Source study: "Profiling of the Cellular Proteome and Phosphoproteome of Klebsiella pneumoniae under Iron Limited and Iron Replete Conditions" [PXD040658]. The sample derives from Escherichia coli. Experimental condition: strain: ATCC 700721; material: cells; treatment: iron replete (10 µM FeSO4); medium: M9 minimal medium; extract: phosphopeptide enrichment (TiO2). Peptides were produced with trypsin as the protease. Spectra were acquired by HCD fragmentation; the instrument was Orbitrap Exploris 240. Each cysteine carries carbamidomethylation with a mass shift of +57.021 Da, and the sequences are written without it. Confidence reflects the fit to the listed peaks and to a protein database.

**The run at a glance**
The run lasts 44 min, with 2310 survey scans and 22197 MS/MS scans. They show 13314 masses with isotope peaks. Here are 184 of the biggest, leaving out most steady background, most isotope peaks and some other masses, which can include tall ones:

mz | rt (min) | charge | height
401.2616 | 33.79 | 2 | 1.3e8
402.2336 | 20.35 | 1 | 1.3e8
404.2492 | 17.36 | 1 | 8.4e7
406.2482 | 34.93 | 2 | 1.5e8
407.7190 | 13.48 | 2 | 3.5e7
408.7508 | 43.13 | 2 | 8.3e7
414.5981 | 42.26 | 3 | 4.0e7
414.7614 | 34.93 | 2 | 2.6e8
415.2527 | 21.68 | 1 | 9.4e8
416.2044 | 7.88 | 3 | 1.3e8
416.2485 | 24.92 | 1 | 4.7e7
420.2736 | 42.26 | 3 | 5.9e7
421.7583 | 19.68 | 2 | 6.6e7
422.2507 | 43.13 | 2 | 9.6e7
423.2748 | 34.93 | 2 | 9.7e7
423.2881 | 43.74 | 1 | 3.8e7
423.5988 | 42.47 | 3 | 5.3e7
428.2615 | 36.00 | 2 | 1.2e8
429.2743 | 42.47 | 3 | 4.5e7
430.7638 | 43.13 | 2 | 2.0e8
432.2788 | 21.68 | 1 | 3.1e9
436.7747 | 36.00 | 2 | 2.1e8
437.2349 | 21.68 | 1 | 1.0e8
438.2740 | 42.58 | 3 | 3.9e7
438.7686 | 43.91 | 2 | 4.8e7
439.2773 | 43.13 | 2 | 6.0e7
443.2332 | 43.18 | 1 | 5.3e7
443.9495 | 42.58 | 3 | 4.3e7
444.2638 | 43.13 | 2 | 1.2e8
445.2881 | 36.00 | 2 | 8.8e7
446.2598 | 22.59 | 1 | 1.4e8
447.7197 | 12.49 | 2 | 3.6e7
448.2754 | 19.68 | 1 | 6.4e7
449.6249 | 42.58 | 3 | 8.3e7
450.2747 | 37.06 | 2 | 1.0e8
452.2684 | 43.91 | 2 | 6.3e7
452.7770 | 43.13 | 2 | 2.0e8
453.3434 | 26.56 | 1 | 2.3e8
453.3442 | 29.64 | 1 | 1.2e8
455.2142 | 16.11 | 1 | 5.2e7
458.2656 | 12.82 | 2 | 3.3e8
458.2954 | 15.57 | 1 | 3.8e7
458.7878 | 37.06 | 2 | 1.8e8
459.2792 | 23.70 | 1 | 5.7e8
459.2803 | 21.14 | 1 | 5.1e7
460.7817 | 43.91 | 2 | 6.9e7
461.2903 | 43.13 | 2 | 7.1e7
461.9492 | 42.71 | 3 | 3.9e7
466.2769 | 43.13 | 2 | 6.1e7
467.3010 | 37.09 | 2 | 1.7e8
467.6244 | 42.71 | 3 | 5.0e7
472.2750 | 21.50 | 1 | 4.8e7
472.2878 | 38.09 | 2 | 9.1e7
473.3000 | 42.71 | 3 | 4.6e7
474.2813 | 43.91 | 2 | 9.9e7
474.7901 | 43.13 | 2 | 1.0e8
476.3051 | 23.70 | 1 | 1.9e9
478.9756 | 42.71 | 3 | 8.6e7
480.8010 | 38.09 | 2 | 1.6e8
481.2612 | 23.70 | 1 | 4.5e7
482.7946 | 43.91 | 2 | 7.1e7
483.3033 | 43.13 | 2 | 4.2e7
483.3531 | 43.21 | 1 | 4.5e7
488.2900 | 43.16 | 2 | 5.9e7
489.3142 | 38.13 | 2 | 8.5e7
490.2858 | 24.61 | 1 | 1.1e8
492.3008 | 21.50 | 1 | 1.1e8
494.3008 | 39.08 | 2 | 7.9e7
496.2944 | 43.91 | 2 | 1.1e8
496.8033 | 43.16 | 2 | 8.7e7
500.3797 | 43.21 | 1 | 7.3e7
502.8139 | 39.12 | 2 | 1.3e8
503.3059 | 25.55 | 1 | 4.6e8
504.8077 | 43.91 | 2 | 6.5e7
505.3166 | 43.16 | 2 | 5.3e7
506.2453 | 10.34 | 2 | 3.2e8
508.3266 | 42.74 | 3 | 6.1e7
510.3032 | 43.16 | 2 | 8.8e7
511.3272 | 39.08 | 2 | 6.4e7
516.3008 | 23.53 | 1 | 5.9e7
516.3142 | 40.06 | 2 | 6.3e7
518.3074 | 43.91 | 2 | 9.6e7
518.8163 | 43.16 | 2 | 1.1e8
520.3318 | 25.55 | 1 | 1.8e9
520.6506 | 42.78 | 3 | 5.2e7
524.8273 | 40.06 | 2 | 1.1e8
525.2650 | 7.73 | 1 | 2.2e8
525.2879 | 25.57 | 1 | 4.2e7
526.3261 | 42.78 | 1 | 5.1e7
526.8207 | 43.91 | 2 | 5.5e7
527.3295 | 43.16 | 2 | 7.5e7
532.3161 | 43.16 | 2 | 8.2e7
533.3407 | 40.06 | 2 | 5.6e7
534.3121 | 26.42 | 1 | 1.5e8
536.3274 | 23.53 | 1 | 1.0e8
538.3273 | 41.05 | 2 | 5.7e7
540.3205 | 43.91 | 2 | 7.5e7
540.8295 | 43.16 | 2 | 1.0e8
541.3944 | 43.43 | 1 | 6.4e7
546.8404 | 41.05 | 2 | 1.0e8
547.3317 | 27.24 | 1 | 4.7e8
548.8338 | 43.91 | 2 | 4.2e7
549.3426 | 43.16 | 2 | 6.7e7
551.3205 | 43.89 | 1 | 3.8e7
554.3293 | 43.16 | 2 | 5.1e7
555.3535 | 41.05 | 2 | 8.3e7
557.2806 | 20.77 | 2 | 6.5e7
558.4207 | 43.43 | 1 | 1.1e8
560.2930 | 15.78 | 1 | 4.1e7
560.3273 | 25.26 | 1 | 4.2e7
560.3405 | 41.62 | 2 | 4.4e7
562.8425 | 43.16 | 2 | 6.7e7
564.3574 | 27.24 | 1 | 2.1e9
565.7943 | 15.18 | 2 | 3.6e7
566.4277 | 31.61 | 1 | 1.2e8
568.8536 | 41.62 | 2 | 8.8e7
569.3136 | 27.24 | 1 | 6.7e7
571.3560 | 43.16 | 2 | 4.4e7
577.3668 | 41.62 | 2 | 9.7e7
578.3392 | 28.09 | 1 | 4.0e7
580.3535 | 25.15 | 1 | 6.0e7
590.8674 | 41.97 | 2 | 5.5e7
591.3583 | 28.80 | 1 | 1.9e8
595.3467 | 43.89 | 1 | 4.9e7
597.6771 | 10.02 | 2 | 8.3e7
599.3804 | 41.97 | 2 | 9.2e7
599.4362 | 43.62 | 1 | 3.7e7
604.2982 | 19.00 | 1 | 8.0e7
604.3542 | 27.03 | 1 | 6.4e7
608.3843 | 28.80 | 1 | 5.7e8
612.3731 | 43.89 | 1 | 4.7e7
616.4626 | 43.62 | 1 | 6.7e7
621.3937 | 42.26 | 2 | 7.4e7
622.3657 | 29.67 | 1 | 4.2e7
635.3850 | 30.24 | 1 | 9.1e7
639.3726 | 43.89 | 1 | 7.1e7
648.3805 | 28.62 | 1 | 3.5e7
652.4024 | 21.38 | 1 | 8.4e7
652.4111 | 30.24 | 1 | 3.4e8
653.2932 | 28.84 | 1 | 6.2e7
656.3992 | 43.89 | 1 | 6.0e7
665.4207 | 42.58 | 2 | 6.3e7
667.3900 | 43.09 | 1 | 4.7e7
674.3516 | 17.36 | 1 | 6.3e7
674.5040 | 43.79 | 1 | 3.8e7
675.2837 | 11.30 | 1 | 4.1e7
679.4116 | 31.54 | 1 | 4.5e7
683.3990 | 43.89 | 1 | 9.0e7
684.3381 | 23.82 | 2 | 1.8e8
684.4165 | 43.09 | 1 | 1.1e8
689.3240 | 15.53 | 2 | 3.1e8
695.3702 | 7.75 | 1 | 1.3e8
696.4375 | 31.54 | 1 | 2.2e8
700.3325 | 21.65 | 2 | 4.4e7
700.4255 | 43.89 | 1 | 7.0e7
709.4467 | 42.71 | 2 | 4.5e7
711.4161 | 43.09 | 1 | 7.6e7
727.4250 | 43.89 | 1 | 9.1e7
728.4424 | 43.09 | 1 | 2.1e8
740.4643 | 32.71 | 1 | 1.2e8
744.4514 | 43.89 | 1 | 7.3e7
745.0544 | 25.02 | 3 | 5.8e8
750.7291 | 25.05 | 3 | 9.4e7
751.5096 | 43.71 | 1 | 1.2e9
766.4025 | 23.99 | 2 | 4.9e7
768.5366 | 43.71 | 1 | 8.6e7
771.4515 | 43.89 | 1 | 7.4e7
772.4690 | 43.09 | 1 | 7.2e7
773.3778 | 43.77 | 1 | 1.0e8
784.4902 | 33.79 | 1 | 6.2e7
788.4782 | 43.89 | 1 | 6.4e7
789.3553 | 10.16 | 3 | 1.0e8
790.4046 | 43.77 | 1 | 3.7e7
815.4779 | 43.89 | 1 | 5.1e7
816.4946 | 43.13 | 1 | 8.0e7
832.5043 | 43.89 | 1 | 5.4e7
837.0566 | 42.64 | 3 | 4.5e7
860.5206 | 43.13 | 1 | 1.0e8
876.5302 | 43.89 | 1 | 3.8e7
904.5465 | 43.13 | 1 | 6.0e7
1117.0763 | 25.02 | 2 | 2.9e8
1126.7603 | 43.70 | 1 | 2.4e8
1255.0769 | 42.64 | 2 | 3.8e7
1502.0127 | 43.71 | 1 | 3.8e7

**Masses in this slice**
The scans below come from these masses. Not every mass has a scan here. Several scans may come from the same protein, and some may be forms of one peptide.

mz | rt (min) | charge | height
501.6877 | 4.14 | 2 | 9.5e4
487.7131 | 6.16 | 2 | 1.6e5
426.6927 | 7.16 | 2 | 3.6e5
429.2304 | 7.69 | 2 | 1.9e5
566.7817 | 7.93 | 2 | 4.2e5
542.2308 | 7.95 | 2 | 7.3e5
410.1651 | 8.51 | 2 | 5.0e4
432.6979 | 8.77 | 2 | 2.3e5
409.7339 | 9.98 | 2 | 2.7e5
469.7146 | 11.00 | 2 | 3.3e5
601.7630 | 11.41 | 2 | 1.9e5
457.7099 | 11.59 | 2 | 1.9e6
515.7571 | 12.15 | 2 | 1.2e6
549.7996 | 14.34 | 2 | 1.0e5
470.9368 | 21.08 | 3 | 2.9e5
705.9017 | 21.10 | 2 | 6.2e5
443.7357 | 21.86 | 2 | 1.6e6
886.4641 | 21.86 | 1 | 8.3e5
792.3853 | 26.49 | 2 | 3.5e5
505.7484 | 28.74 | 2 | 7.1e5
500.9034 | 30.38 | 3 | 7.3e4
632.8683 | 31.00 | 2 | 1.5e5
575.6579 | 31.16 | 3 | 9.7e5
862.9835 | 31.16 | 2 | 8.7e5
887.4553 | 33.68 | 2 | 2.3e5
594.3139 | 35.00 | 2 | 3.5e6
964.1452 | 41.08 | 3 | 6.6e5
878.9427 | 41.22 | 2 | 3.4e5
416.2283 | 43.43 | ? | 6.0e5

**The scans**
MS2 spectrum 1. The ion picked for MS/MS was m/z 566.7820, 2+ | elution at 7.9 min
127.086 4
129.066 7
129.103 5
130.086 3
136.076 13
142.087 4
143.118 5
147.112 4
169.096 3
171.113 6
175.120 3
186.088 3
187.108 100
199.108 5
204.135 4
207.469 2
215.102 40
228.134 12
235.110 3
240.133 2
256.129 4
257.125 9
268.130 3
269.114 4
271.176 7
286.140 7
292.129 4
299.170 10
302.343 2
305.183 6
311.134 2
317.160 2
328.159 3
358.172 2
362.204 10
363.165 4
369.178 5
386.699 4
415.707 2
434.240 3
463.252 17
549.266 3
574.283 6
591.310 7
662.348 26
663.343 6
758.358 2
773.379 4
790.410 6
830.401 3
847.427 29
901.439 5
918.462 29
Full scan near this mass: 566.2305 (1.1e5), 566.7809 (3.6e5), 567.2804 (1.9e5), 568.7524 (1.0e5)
Annotation:
147.112 → y1+
204.135 → y2+
305.183 → y3+
362.204 → y4+
463.252 → y5+
591.310 → y6+
662.348 → y7+
790.410 → y8+
847.427 → y9+
918.462 → y10+
215.102 → b2+
286.140 → b3+
129.103 → y1-H2O+
130.086 → y1-NH3+
574.283 → y6-NH3+
773.379 → y8-NH3+
386.699 → y8-H2O++
830.401 → y9-NH3+
415.707 → y9-NH3++
901.439 → y10-NH3+
268.130 → b3-H2O+
187.108 → a2+
129.066 → int(AG)
143.118 → int(VA-CO)
171.113 → int(VA)
186.088 → int(GQ)
228.134 → int(VAG)
257.125 → int(AGQ)
328.159 → int(QAQ)
358.172 → int(AQTG)
Best candidate: DVAGQAQTGTGK
Estimated confidence: 99%

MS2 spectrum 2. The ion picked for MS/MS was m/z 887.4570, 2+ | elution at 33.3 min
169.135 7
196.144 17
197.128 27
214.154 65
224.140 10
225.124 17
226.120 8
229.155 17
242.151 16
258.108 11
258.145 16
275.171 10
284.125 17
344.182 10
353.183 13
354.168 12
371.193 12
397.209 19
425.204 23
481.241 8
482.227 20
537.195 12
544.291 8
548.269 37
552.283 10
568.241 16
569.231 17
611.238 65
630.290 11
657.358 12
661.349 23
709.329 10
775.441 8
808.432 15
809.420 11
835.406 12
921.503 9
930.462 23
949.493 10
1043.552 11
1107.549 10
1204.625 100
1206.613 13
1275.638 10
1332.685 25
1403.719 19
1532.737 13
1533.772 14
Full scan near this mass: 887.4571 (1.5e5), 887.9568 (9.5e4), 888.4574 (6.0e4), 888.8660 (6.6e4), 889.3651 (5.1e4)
Annotation:
275.171 → y2+
548.269 → y5+
661.349 → y6+
808.432 → y7+
921.503 → y8+
1107.549 → y10+
1204.625 → y11+
1275.638 → y12+
1332.685 → y13+
1403.719 → y14+
1532.737 → y15+
242.151 → b2+
371.193 → b3+
258.145 → y2-NH3+
224.140 → b2-H2O+
225.124 → b2-NH3+
353.183 → b3-H2O+
354.168 → b3-NH3+
425.204 → b4-NH3+
481.241 → b5-H2O+
482.227 → b5-NH3+
552.283 → b6-H2O+
835.406 → b9-H2O+
214.154 → a2+
226.120 → int(GAP)
258.108 → int(EAG)
284.125 → int(PAD)
397.209 → int(PADL)
657.358 → int(PADLFI)
Best candidate: QIEAGAPADLFISADQK
Estimated confidence: 99%

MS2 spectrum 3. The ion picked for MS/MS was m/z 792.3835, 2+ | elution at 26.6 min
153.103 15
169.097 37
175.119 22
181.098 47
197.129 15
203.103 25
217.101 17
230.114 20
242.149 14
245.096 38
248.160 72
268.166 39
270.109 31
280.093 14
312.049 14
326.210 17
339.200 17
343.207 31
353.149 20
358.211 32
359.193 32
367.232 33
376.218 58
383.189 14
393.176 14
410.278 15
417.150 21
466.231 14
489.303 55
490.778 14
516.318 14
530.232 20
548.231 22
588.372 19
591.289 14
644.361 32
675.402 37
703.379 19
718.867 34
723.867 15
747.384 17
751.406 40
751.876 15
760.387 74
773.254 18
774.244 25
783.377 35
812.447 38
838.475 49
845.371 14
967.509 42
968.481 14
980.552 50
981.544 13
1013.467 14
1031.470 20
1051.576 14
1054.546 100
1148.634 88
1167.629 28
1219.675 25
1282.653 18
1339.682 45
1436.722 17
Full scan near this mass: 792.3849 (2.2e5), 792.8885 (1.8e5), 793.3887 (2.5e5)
Annotation:
248.160 → y2+
376.218 → y3+
489.303 → y4+
588.372 → y5+
675.402 → y6+
838.475 → y7+
967.509 → y8+
1054.546 → y9+
1167.629 → y10+
1282.653 → y11+
1339.682 → y12+
1436.722 → y13+
718.867 → y13++
245.096 → b2+
417.150 → b4+
530.232 → b5+
358.211 → y3-H2O+
359.193 → y3-NH3+
181.098 → b2-CH4SO+
353.149 → b4-CH4SO+
466.231 → b5-CH4SO+
845.371 → b8-CH4SO+
1031.470 → b10-CH4SO+
217.101 → a2+
760.387 → precursor-CH4SO++
783.377 → precursor-H2O++
230.114 → int(QT)
242.149 → int(IQ)
270.109 → int(PGD)
Best candidate: M(ox)PGDLSEYSVIQTK
Estimated confidence: 99%

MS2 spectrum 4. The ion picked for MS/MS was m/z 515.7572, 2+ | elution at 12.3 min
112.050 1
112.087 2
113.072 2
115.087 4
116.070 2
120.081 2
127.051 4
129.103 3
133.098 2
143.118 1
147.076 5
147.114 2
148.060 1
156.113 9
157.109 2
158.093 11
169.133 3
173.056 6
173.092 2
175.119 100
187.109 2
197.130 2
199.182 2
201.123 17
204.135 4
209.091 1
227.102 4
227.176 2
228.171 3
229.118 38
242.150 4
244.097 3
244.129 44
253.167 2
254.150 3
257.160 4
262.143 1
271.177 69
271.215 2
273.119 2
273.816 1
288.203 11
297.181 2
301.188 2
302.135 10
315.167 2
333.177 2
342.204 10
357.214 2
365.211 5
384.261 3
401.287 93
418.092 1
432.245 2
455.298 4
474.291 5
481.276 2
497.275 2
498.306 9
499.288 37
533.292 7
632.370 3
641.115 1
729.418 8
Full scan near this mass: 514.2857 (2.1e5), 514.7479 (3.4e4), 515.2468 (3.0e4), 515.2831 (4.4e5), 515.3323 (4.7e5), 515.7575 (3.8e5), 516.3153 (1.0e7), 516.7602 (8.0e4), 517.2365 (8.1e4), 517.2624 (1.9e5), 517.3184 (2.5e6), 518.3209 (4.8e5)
Annotation:
147.114 → y1+
204.135 → y2+
333.177 → y3+
432.245 → y4+
533.292 → y5+
632.370 → y6+
729.418 → y7+
365.211 → y7++
173.056 → b2+
129.103 → y1-H2O+
187.109 → y2-NH3+
315.167 → y3-H2O+
Best candidate: GDEPVTVEGK
Estimated confidence: 90%

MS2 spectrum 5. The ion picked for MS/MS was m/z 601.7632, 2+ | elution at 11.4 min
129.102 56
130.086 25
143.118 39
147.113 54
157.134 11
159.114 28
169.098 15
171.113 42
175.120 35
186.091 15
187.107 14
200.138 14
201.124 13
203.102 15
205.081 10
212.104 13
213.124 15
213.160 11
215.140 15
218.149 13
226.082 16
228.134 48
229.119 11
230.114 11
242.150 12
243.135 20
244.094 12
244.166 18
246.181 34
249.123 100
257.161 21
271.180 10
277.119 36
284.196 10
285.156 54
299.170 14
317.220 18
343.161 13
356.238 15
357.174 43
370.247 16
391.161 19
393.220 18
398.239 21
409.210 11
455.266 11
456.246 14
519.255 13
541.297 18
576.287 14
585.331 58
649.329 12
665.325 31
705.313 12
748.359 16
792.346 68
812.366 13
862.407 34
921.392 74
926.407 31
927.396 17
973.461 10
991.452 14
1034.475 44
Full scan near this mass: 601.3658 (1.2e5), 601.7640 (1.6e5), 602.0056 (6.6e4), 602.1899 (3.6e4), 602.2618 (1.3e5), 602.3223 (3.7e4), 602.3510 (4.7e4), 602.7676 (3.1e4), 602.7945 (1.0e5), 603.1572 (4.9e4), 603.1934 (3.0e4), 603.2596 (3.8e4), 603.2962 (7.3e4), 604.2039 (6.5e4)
Annotation:
147.113 → y1+
246.181 → y2+
409.210 → y3+
665.325 → y6+
812.366 → y7+
926.407 → y8+
277.119 → b2+
391.161 → b3+
129.102 → y1-H2O+
130.086 → y1-NH3+
862.407 → y8-CH4SO+
991.452 → y9-CH4SO+
249.123 → a2+
Best candidate: FENM(ox)GAQM(diox)VK
Estimated confidence: 90%

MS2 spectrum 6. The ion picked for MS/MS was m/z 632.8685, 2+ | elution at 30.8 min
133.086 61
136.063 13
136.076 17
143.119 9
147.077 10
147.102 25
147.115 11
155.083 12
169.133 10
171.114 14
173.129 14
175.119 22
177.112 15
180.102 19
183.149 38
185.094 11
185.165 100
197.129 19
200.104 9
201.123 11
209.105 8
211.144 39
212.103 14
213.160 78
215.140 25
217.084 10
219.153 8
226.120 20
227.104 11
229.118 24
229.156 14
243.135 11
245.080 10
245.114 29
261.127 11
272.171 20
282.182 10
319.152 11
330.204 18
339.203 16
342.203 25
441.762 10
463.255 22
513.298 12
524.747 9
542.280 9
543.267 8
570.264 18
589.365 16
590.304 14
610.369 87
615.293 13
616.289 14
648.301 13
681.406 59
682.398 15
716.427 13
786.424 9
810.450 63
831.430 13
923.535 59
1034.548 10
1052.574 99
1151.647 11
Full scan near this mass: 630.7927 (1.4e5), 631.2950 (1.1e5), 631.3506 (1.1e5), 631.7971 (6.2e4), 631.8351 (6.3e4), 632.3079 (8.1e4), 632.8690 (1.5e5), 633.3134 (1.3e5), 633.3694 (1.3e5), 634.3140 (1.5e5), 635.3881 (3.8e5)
Annotation:
175.119 → y1+
272.171 → y2+
610.369 → y5+
681.406 → y6+
810.450 → y7+
923.535 → y8+
1052.574 → y9+
1151.647 → y10+
213.160 → b2+
342.203 → b3+
185.165 → a2+
183.149 → int(LP-CO)
201.123 → int(VE-CO)
211.144 → int(LP)
215.140 → int(EL-CO)
226.120 → int(PQ)
229.118 → int(VE)
243.135 → int(EL)
339.203 → int(PQL)
Best candidate: IVELEAPQLPR
Estimated confidence: 99%

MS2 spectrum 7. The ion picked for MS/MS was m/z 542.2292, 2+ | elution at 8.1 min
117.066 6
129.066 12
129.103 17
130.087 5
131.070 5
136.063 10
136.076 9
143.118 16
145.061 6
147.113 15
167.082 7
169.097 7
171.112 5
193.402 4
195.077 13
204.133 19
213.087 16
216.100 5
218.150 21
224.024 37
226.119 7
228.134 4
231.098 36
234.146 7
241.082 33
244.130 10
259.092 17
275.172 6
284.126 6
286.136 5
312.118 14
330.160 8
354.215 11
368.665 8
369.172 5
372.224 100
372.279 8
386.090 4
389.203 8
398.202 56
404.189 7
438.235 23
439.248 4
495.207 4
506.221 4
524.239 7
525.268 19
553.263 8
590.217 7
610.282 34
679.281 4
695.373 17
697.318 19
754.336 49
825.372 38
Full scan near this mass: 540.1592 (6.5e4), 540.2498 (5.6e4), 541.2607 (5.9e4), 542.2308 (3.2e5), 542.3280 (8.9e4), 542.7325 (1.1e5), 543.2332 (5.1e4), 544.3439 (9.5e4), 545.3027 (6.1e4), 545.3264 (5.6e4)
Annotation:
147.113 → y1+
218.150 → y2+
438.235 → y4+
553.263 → y5+
610.282 → y6+
697.318 → y7+
754.336 → y8+
825.372 → y9+
259.092 → b2+
129.103 → y1-H2O+
130.087 → y1-NH3+
368.665 → y8-H2O++
404.189 → y9-H2O++
241.082 → b2-H2O+
312.118 → b3-H2O+
231.098 → a2+
117.066 → int(GS-CO)
129.066 → int(AG)
145.061 → int(GS)
216.100 → int(AGS)
136.076 → imm. Y
Best candidate: EEAGSGDGYAK
Estimated confidence: 90%

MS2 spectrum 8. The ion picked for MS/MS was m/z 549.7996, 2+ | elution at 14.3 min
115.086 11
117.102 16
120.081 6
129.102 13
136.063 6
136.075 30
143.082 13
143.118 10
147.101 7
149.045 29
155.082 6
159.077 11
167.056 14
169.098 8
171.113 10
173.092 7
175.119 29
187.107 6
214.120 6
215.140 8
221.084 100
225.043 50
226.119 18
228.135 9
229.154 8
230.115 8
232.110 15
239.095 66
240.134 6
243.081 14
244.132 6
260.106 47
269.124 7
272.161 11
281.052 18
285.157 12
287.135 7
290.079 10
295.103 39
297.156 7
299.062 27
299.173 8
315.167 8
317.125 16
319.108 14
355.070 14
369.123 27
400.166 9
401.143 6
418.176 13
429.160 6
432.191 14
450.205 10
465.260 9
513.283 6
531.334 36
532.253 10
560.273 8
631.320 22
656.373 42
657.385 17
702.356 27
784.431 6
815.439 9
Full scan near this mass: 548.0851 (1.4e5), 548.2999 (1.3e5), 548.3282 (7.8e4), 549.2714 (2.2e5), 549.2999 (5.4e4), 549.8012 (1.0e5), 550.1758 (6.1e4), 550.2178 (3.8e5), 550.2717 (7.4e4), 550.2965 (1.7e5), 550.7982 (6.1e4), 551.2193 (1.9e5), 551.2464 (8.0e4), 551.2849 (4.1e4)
Annotation:
175.119 → y1+
656.373 → y6+
784.431 → y7+
143.082 → b2+
214.120 → b3+
315.167 → b4+
297.156 → b4-H2O+
115.086 → a2+
Best candidate: AAATQPAEALR
Estimated confidence: 90%

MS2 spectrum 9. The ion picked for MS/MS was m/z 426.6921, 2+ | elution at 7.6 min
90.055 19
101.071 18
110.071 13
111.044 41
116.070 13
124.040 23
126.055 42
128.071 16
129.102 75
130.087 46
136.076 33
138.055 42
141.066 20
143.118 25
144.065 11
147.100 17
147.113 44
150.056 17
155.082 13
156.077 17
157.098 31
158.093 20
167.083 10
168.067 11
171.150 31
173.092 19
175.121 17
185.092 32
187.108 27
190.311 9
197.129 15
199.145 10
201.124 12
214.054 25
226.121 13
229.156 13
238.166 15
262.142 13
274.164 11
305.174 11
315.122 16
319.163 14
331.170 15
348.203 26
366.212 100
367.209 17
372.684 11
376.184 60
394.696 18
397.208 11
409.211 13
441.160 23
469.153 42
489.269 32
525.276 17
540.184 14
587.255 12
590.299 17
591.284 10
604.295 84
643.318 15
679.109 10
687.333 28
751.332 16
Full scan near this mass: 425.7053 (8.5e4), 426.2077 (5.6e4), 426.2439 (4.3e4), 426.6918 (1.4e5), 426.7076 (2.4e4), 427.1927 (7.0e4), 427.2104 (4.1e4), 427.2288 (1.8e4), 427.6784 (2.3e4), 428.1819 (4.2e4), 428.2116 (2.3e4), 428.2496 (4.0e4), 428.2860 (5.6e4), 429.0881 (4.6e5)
Annotation:
147.113 → y1+
262.142 → y2+
319.163 → y3+
376.184 → y4+
489.269 → y5+
604.295 → y6+
751.332 → y7+
129.102 → y1-H2O+
130.087 → y1-NH3+
687.333 → y7-CH4SO+
185.092 → b2-CH4SO+
394.696 → precursor-CH4SO++
Best candidate: TM(ox)DIGGDK
Estimated confidence: 99%

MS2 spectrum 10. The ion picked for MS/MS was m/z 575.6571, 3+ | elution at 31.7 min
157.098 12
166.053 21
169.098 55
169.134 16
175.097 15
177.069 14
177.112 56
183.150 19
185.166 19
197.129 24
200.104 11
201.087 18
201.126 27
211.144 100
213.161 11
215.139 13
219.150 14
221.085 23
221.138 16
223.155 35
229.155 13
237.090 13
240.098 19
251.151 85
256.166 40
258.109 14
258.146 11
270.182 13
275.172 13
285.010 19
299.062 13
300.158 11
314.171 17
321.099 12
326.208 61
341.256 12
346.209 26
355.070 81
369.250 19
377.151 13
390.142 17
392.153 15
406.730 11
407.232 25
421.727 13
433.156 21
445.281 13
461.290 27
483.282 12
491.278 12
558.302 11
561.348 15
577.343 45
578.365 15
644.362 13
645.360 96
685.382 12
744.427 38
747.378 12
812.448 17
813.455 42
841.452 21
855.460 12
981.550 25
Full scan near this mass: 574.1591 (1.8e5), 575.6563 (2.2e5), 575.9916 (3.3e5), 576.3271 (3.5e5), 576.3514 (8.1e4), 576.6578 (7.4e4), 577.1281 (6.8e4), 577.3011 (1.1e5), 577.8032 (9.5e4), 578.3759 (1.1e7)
Annotation:
275.172 → y2+
346.209 → y3+
445.281 → y4+
645.360 → y6+
744.427 → y7+
813.455 → y16++
157.098 → b2+
256.166 → b3+
369.250 → b4+
981.550 → b10+
258.146 → y2-NH3+
314.171 → y6-H2O++
855.460 → y8-NH3+
578.365 → b7-H2O+
341.256 → a4+
240.098 → int(GAE-H2O)
258.109 → int(GAE)
270.182 → int(GVI)
300.158 → int(VAE)
Best candidate: VGVIVGAEQQVAEVAQK
Estimated confidence: 99%

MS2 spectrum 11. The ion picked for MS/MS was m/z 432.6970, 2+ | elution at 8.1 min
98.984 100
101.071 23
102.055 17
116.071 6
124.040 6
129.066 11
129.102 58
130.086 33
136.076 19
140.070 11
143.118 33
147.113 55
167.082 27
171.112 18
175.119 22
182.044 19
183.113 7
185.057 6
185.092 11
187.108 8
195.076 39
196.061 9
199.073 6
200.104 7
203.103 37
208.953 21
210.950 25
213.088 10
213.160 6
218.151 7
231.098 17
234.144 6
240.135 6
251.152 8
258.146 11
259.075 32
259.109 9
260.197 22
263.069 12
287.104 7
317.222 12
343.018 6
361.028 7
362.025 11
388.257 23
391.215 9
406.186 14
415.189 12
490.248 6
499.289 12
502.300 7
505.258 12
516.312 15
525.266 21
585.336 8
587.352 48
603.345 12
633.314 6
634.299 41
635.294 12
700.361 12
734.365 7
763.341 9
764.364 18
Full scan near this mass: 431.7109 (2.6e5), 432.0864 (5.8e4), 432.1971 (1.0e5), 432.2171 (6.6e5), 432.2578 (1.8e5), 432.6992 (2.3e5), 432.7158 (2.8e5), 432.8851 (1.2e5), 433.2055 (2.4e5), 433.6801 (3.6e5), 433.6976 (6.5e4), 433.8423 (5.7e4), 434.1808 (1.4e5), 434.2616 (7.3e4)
Annotation:
175.119 → y1+
406.186 → y3+
505.258 → y4+
634.299 → y5+
763.341 → y6+
231.098 → b2+
213.088 → b2-H2O+
203.103 → a2+
102.055 → imm. E
Best candidate: TEEVCAR
Estimated confidence: 90%

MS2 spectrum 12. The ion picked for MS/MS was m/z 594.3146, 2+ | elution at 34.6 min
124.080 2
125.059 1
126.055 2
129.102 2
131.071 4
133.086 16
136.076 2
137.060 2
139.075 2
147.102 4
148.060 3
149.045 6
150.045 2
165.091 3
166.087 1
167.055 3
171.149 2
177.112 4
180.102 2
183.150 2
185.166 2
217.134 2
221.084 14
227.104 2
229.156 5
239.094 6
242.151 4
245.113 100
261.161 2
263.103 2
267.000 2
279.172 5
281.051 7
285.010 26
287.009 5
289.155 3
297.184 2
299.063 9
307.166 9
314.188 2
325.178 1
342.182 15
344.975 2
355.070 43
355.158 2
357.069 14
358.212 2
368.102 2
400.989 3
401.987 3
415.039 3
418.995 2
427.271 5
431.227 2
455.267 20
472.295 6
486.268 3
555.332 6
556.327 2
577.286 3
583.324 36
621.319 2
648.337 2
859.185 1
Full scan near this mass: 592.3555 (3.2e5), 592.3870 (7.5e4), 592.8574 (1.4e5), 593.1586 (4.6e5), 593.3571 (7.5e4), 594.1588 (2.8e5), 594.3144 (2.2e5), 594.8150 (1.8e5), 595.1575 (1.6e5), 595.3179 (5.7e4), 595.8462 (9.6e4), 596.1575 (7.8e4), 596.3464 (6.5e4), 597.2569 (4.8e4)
Annotation: nothing assigned
Best candidate: unknown

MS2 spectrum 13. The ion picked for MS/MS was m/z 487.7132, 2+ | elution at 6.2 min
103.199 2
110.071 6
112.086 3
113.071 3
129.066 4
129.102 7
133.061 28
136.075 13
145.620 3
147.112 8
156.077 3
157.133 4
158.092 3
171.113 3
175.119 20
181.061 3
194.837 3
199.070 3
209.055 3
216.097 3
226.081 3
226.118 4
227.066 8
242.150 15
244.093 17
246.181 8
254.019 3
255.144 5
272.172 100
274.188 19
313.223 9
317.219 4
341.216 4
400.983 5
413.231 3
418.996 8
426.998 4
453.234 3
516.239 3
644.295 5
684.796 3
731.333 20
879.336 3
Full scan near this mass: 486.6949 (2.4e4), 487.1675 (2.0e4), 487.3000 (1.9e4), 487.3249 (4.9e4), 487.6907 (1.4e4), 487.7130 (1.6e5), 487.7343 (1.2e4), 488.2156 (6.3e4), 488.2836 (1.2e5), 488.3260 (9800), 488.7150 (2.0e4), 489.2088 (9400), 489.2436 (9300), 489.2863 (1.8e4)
Annotation:
175.119 → y1+
272.172 → y2+
516.239 → y4+
644.295 → y5+
731.333 → y6+
244.093 → b2+
158.092 → y1-NH3+
255.144 → y2-NH3+
226.081 → b2-H2O+
227.066 → b2-NH3+
216.097 → a2+
112.086 → imm. R-NH3
Best candidate: DQSQEDPR
Estimated confidence: 99%

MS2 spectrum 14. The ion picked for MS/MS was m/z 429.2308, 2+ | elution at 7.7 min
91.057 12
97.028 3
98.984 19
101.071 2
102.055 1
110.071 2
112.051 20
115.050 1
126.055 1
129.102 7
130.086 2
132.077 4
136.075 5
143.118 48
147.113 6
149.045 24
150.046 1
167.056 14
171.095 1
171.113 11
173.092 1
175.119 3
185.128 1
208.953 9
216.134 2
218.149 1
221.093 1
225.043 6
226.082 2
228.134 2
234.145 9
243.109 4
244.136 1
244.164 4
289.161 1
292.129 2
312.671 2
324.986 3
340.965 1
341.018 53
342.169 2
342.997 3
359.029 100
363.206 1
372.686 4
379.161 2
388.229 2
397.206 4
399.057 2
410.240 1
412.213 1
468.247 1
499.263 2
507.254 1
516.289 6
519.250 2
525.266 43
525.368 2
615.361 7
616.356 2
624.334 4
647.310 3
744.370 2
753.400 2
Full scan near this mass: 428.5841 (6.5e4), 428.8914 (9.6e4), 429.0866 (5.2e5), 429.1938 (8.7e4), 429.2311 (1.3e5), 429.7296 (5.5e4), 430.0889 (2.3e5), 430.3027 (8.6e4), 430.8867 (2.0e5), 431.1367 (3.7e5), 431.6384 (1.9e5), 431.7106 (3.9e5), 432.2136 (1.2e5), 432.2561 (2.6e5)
Annotation:
175.119 → y1+
289.161 → y2+
388.229 → y3+
516.289 → y4+
615.361 → y5+
243.109 → b2+
499.263 → y4-NH3+
226.082 → b2-NH3+
101.071 → imm. Q
Best candidate: NQVQVNR
Estimated confidence: 90%

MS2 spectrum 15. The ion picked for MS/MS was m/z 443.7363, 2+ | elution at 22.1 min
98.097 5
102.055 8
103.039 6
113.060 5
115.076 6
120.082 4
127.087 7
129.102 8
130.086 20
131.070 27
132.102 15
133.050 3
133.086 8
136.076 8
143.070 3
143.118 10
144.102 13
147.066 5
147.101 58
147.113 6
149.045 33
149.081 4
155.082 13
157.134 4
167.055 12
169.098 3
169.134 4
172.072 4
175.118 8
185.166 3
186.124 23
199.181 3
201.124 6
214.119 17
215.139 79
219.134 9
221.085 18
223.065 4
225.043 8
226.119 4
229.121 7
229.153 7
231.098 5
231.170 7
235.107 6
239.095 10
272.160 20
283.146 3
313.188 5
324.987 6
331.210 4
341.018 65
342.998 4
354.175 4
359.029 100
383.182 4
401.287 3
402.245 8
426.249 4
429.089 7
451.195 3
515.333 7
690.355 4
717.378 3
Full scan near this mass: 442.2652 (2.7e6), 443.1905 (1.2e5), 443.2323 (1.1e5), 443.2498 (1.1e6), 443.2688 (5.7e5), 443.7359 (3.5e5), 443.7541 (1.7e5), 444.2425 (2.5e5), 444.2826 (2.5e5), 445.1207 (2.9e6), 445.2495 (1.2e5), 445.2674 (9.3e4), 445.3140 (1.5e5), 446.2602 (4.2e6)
Annotation:
132.102 → y1+
219.134 → y2+
155.082 → b2+
226.119 → b3+
354.175 → b5+
201.124 → y2-H2O+
451.195 → b6-NH3+
127.087 → a2+
Best candidate: GPAAGNVTSL
Estimated confidence: 90%

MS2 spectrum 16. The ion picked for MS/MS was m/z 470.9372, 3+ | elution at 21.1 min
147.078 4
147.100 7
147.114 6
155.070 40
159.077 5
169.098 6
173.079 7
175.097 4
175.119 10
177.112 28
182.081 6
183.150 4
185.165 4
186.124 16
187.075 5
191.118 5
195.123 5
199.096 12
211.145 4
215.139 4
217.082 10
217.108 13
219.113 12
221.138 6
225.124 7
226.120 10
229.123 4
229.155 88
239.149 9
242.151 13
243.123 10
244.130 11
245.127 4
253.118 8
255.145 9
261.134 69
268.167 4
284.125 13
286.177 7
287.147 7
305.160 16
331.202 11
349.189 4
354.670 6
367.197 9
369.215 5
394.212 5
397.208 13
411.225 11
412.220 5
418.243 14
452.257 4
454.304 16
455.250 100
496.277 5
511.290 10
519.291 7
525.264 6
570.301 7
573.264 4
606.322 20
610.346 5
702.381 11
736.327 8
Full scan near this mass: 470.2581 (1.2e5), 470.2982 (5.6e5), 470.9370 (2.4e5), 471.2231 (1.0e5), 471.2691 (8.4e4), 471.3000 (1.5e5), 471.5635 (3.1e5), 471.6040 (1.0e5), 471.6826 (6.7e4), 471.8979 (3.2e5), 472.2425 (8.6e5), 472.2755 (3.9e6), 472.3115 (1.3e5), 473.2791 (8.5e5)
Annotation:
147.114 → y1+
331.202 → y3+
702.381 → y7+
268.167 → b3+
412.220 → b5+
511.290 → b6+
394.212 → b5-H2O+
Best candidate: VPAGSVVVSGNLPSK
Estimated confidence: 90%
Apparently also in the isolation window: ADSKGNYASTGVSR [z=3] - y1+ 175.119, y4+ 418.243, y5+ 519.291, b6+ 573.264, y6+ 606.322, b7+ 736.327

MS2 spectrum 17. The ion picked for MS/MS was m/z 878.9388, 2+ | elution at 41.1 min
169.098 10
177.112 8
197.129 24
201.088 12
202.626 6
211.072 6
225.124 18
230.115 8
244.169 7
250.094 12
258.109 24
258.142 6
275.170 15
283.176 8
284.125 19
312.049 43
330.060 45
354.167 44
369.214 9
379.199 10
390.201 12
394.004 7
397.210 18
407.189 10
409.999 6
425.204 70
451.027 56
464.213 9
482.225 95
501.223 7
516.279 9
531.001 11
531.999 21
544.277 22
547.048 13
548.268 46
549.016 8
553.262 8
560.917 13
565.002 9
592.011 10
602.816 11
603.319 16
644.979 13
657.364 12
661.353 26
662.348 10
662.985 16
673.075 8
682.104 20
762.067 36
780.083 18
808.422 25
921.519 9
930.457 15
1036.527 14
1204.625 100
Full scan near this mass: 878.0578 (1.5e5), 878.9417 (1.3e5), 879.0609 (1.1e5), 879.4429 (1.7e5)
Relative to scan 2, this peptide measures about 17.04 Da lighter. Recurring here: scan 2's y2+, y5+, y6+, y7+ and y11+. Moved by the same mass: that scan's b3+ to 354.167.
Annotation:
275.170 → y2+
390.201 → y3+
548.268 → y5+
661.353 → y6+
808.422 → y7+
1036.527 → y9+
1204.625 → y11+
602.816 → y11++
225.124 → b2+
354.167 → b3+
425.204 → b4+
482.225 → b5+
553.262 → b6+
258.142 → y2-NH3+
407.189 → b4-H2O+
464.213 → b5-H2O+
197.129 → a2+
397.210 → a4+
169.098 → int(AP)
201.088 → int(EA)
258.109 → int(EAG)
284.125 → int(PAD)
544.277 → int(PADLF)
657.364 → int(PADLFI)
603.319 → y11++ M+1
Best candidate: (pyro)-QIEAGAPADLFISADQK
Estimated confidence: 99%

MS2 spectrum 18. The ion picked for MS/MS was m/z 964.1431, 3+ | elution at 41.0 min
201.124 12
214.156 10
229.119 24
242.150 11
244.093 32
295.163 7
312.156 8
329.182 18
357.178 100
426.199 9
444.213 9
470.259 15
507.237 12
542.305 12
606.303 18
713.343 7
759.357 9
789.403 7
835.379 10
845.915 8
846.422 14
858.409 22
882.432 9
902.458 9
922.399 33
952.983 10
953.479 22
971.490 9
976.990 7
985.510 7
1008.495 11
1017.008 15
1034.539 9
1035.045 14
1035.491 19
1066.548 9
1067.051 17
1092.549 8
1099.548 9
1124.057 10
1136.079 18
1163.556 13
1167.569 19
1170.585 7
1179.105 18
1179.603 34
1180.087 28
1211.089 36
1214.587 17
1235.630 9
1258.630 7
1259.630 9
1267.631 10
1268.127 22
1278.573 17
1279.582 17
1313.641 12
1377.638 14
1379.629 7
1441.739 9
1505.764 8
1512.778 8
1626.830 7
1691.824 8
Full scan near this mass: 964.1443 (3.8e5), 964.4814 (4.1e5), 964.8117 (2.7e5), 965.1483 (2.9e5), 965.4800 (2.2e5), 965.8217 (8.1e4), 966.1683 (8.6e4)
Annotation:
507.237 → y4+
606.303 → y5+
835.379 → y7+
922.399 → y8+
1035.491 → y9+
1163.556 → y10+
1278.573 → y11+
1377.638 → y12+
1505.764 → y13+
845.915 → y15++
902.458 → y16++
952.983 → y17++
1017.008 → y18++
1066.548 → y19++
1124.057 → y20++
1167.569 → y21++
1211.089 → y22++
1267.631 → y23++
229.119 → b2+
357.178 → b3+
470.259 → b4+
759.357 → b7+
858.409 → b8+
542.305 → y5-CH4SO+
971.490 → y9-CH4SO+
1099.548 → y10-CH4SO+
1313.641 → y12-CH4SO+
1441.739 → y13-CH4SO+
1512.778 → y14-CH4SO+
1626.830 → y15-CH4SO+
1008.495 → y18-NH3++
1034.539 → y19-CH4SO++
1235.630 → y23-CH4SO++
1258.630 → y23-H2O++
201.124 → a2+
329.182 → a3+
214.156 → int(QL-CO)
242.150 → int(QL)
244.093 → int(DQ)
444.213 → int(DQLS)
846.422 → y15++ M+1
953.479 → y17++ M+1
1035.045 → y19-CH4SO++ M+1
1067.051 → y19++ M+1
1268.127 → y23++ M+1
1279.582 → y11+ M+1
Best candidate: IDQLSSDVQTLNAKVDQLSNDVNAM(ox)R
Estimated confidence: 99%

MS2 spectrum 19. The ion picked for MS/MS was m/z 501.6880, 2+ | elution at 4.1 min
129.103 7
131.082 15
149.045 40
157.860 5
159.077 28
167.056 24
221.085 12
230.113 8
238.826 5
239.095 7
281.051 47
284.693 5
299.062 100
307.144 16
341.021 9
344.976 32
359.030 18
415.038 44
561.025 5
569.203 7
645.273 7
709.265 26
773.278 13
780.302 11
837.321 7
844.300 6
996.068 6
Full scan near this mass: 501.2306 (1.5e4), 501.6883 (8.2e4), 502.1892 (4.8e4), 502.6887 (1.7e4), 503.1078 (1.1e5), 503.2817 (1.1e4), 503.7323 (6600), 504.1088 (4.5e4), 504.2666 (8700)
Annotation:
307.144 → y2+
569.203 → y4+
844.300 → y7+
159.077 → b2+
230.113 → b3+
129.103 → y1-H2O+
709.265 → y6-CH4SO+
780.302 → y7-CH4SO+
837.321 → y8-CH4SO+
131.082 → a2+
Best candidate: TGAGM(ox)M(ox)DCK
Estimated confidence: 99%

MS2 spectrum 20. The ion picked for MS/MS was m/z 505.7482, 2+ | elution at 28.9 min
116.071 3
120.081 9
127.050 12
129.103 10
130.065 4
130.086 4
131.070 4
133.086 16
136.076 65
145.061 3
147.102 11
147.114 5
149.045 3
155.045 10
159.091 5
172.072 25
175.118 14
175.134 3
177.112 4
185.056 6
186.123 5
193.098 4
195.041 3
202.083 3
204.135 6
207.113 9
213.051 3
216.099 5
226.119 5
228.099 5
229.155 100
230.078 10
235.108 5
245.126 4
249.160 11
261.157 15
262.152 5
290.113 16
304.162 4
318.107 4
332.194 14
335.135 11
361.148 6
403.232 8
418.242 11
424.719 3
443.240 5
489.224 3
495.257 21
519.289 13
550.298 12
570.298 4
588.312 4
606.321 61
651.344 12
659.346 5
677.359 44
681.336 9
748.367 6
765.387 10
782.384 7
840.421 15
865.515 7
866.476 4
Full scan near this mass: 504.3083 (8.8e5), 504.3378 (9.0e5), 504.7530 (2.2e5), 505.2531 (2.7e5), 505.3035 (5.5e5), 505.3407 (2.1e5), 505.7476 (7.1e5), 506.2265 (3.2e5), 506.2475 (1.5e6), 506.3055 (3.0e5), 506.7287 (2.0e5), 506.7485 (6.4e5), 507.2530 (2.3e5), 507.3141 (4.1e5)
Annotation:
175.118 → y1+
304.162 → y2+
403.232 → y3+
550.298 → y4+
651.344 → y5+
765.387 → y6+
145.061 → b2+
748.367 → y6-NH3+
424.719 → y7-H2O++
127.050 → b2-H2O+
228.099 → b3-H2O+
120.081 → imm. F
Best candidate: GSTNTFVER
Estimated confidence: 90%
Apparently also in the isolation window: DNTWYAGGK [z=2] - y1+ 147.114, y2+ 204.135, b2+ 230.078, y3+ 261.157, y4+ 332.194, y5+ 495.257, y6+ 681.336, y7+ 782.384

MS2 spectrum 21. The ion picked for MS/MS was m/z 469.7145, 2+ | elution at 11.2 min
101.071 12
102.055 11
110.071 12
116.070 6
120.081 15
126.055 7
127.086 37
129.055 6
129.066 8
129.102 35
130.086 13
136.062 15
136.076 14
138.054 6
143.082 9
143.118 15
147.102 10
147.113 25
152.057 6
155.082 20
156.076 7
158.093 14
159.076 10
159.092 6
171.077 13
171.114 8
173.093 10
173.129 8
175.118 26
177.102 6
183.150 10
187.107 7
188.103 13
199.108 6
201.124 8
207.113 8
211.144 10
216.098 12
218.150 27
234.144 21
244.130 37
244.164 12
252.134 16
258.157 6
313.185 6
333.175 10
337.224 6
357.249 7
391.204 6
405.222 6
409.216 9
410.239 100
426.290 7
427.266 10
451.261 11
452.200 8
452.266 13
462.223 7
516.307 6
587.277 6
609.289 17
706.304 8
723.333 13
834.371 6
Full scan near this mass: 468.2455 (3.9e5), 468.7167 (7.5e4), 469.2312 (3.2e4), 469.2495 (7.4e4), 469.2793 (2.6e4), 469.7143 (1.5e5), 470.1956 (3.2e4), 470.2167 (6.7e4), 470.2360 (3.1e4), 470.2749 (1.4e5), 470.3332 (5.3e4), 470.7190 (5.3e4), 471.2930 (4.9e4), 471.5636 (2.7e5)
Annotation:
147.113 → y1+
218.150 → y2+
333.175 → y3+
462.223 → y4+
609.289 → y5+
723.333 → y6+
216.098 → b2+
129.102 → y1-H2O+
130.086 → y1-NH3+
201.124 → y2-NH3+
706.304 → y6-NH3+
188.103 → a2+
102.055 → imm. E
120.081 → imm. F
Best candidate: NTNFEDAK
Estimated confidence: 99%

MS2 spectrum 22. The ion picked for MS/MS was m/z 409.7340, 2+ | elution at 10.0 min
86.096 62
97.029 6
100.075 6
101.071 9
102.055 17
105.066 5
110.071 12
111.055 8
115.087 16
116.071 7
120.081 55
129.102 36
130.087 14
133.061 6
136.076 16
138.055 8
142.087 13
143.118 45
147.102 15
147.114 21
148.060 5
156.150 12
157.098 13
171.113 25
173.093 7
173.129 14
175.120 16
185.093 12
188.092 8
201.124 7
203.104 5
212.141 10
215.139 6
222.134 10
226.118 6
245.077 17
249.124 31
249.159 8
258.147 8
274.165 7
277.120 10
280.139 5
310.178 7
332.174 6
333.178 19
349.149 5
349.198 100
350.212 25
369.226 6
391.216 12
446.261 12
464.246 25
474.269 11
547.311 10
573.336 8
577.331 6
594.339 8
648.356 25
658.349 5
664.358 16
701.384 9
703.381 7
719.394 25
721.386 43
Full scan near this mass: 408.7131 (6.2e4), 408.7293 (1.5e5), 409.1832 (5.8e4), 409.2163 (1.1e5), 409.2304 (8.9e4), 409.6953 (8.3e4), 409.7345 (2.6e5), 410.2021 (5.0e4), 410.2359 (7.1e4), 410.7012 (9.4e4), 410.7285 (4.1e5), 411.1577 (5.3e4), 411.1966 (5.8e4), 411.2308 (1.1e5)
Annotation:
147.114 → y1+
333.178 → y3+
446.261 → y4+
547.311 → y5+
648.356 → y6+
719.394 → y7+
171.113 → b2+
129.102 → y1-H2O+
130.087 → y1-NH3+
258.147 → y2-H2O+
701.384 → y7-H2O+
143.118 → a2+
86.096 → imm. L/I
102.055 → imm. E
Best candidate: VATTIGEK
Estimated confidence: 99%

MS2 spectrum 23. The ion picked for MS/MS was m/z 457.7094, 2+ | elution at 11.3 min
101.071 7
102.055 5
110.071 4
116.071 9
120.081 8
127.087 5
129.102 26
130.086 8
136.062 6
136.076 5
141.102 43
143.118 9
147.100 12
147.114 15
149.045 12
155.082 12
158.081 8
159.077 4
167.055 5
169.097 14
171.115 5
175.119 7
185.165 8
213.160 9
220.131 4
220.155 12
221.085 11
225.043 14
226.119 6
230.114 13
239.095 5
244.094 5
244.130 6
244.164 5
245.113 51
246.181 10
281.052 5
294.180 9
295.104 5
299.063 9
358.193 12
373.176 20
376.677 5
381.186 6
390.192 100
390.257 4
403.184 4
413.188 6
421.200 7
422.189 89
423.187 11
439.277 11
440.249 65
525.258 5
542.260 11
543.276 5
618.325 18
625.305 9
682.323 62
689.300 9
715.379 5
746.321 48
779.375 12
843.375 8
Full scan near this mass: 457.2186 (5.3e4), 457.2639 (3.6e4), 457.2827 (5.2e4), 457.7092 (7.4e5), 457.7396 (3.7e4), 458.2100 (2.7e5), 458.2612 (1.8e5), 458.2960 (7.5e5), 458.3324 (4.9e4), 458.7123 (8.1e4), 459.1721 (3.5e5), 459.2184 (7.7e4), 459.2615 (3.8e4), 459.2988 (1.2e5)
Annotation:
147.114 → y1+
294.180 → y2+
542.260 → y4+
689.300 → y5+
746.321 → y6+
843.375 → y7+
422.189 → y7++
169.097 → b2+
226.119 → b3+
129.102 → y1-H2O+
130.086 → y1-NH3+
625.305 → y5-CH4SO+
682.323 → y6-CH4SO+
779.375 → y7-CH4SO+
390.192 → y7-CH4SO++
413.188 → y7-H2O++
141.102 → a2+
120.081 → imm. F
Best candidate: APGM(ox)TM(ox)FK
Estimated confidence: 99%

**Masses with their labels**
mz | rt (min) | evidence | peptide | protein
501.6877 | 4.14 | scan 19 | TGAGM(ox)M(ox)DCK | -
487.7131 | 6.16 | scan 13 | DQSQEDPR | -
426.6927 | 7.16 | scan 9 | TM(ox)DIGGDK | ptsI (or a close relative)
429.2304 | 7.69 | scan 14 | NQVQVNR | -
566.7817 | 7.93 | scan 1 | DVAGQAQTGTGK | -
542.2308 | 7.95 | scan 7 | EEAGSGDGYAK | -
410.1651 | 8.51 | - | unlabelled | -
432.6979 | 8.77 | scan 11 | TEEVCAR | tpiA
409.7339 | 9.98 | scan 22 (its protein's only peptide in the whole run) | VATTIGEK | pitA (rests on one peptide)
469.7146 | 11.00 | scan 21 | NTNFEDAK | ptsI
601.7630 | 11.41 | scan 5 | FENM(ox)GAQM(diox)VK | -
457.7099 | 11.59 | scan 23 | APGM(ox)TM(ox)FK | -
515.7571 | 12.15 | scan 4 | GDEPVTVEGK | -
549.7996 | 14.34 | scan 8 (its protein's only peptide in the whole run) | AAATQPAEALR | lolC (rests on one peptide)
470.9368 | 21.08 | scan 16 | VPAGSVVVSGNLPSK | -
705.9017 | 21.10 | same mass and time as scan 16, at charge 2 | VPAGSVVVSGNLPSK | -
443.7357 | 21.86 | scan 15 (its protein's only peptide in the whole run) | GPAAGNVTSL | cspA (rests on one peptide)
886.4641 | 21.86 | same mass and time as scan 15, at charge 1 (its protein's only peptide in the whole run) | GPAAGNVTSL | cspA (rests on one peptide)
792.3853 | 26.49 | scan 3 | M(ox)PGDLSEYSVIQTK | -
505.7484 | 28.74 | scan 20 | GSTNTFVER | -
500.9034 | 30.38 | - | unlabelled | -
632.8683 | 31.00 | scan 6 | IVELEAPQLPR | -
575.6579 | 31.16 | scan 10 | VGVIVGAEQQVAEVAQK | -
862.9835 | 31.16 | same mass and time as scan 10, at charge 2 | VGVIVGAEQQVAEVAQK | -
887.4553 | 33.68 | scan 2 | QIEAGAPADLFISADQK | -
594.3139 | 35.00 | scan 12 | unlabelled | -
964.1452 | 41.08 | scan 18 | IDQLSSDVQTLNAKVDQLSNDVNAM(ox)R | -
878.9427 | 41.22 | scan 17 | (pyro)-QIEAGAPADLFISADQK | -
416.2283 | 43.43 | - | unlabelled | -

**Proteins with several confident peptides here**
- Scans 9 and 21: 2 peptides of Phosphoenolpyruvate-protein phosphotransferase (ptsI, P08839, Escherichia coli). These scans cover residues 333-340 and 539-546 of its 575 residues. 1 of the peptides could also come from a close relative.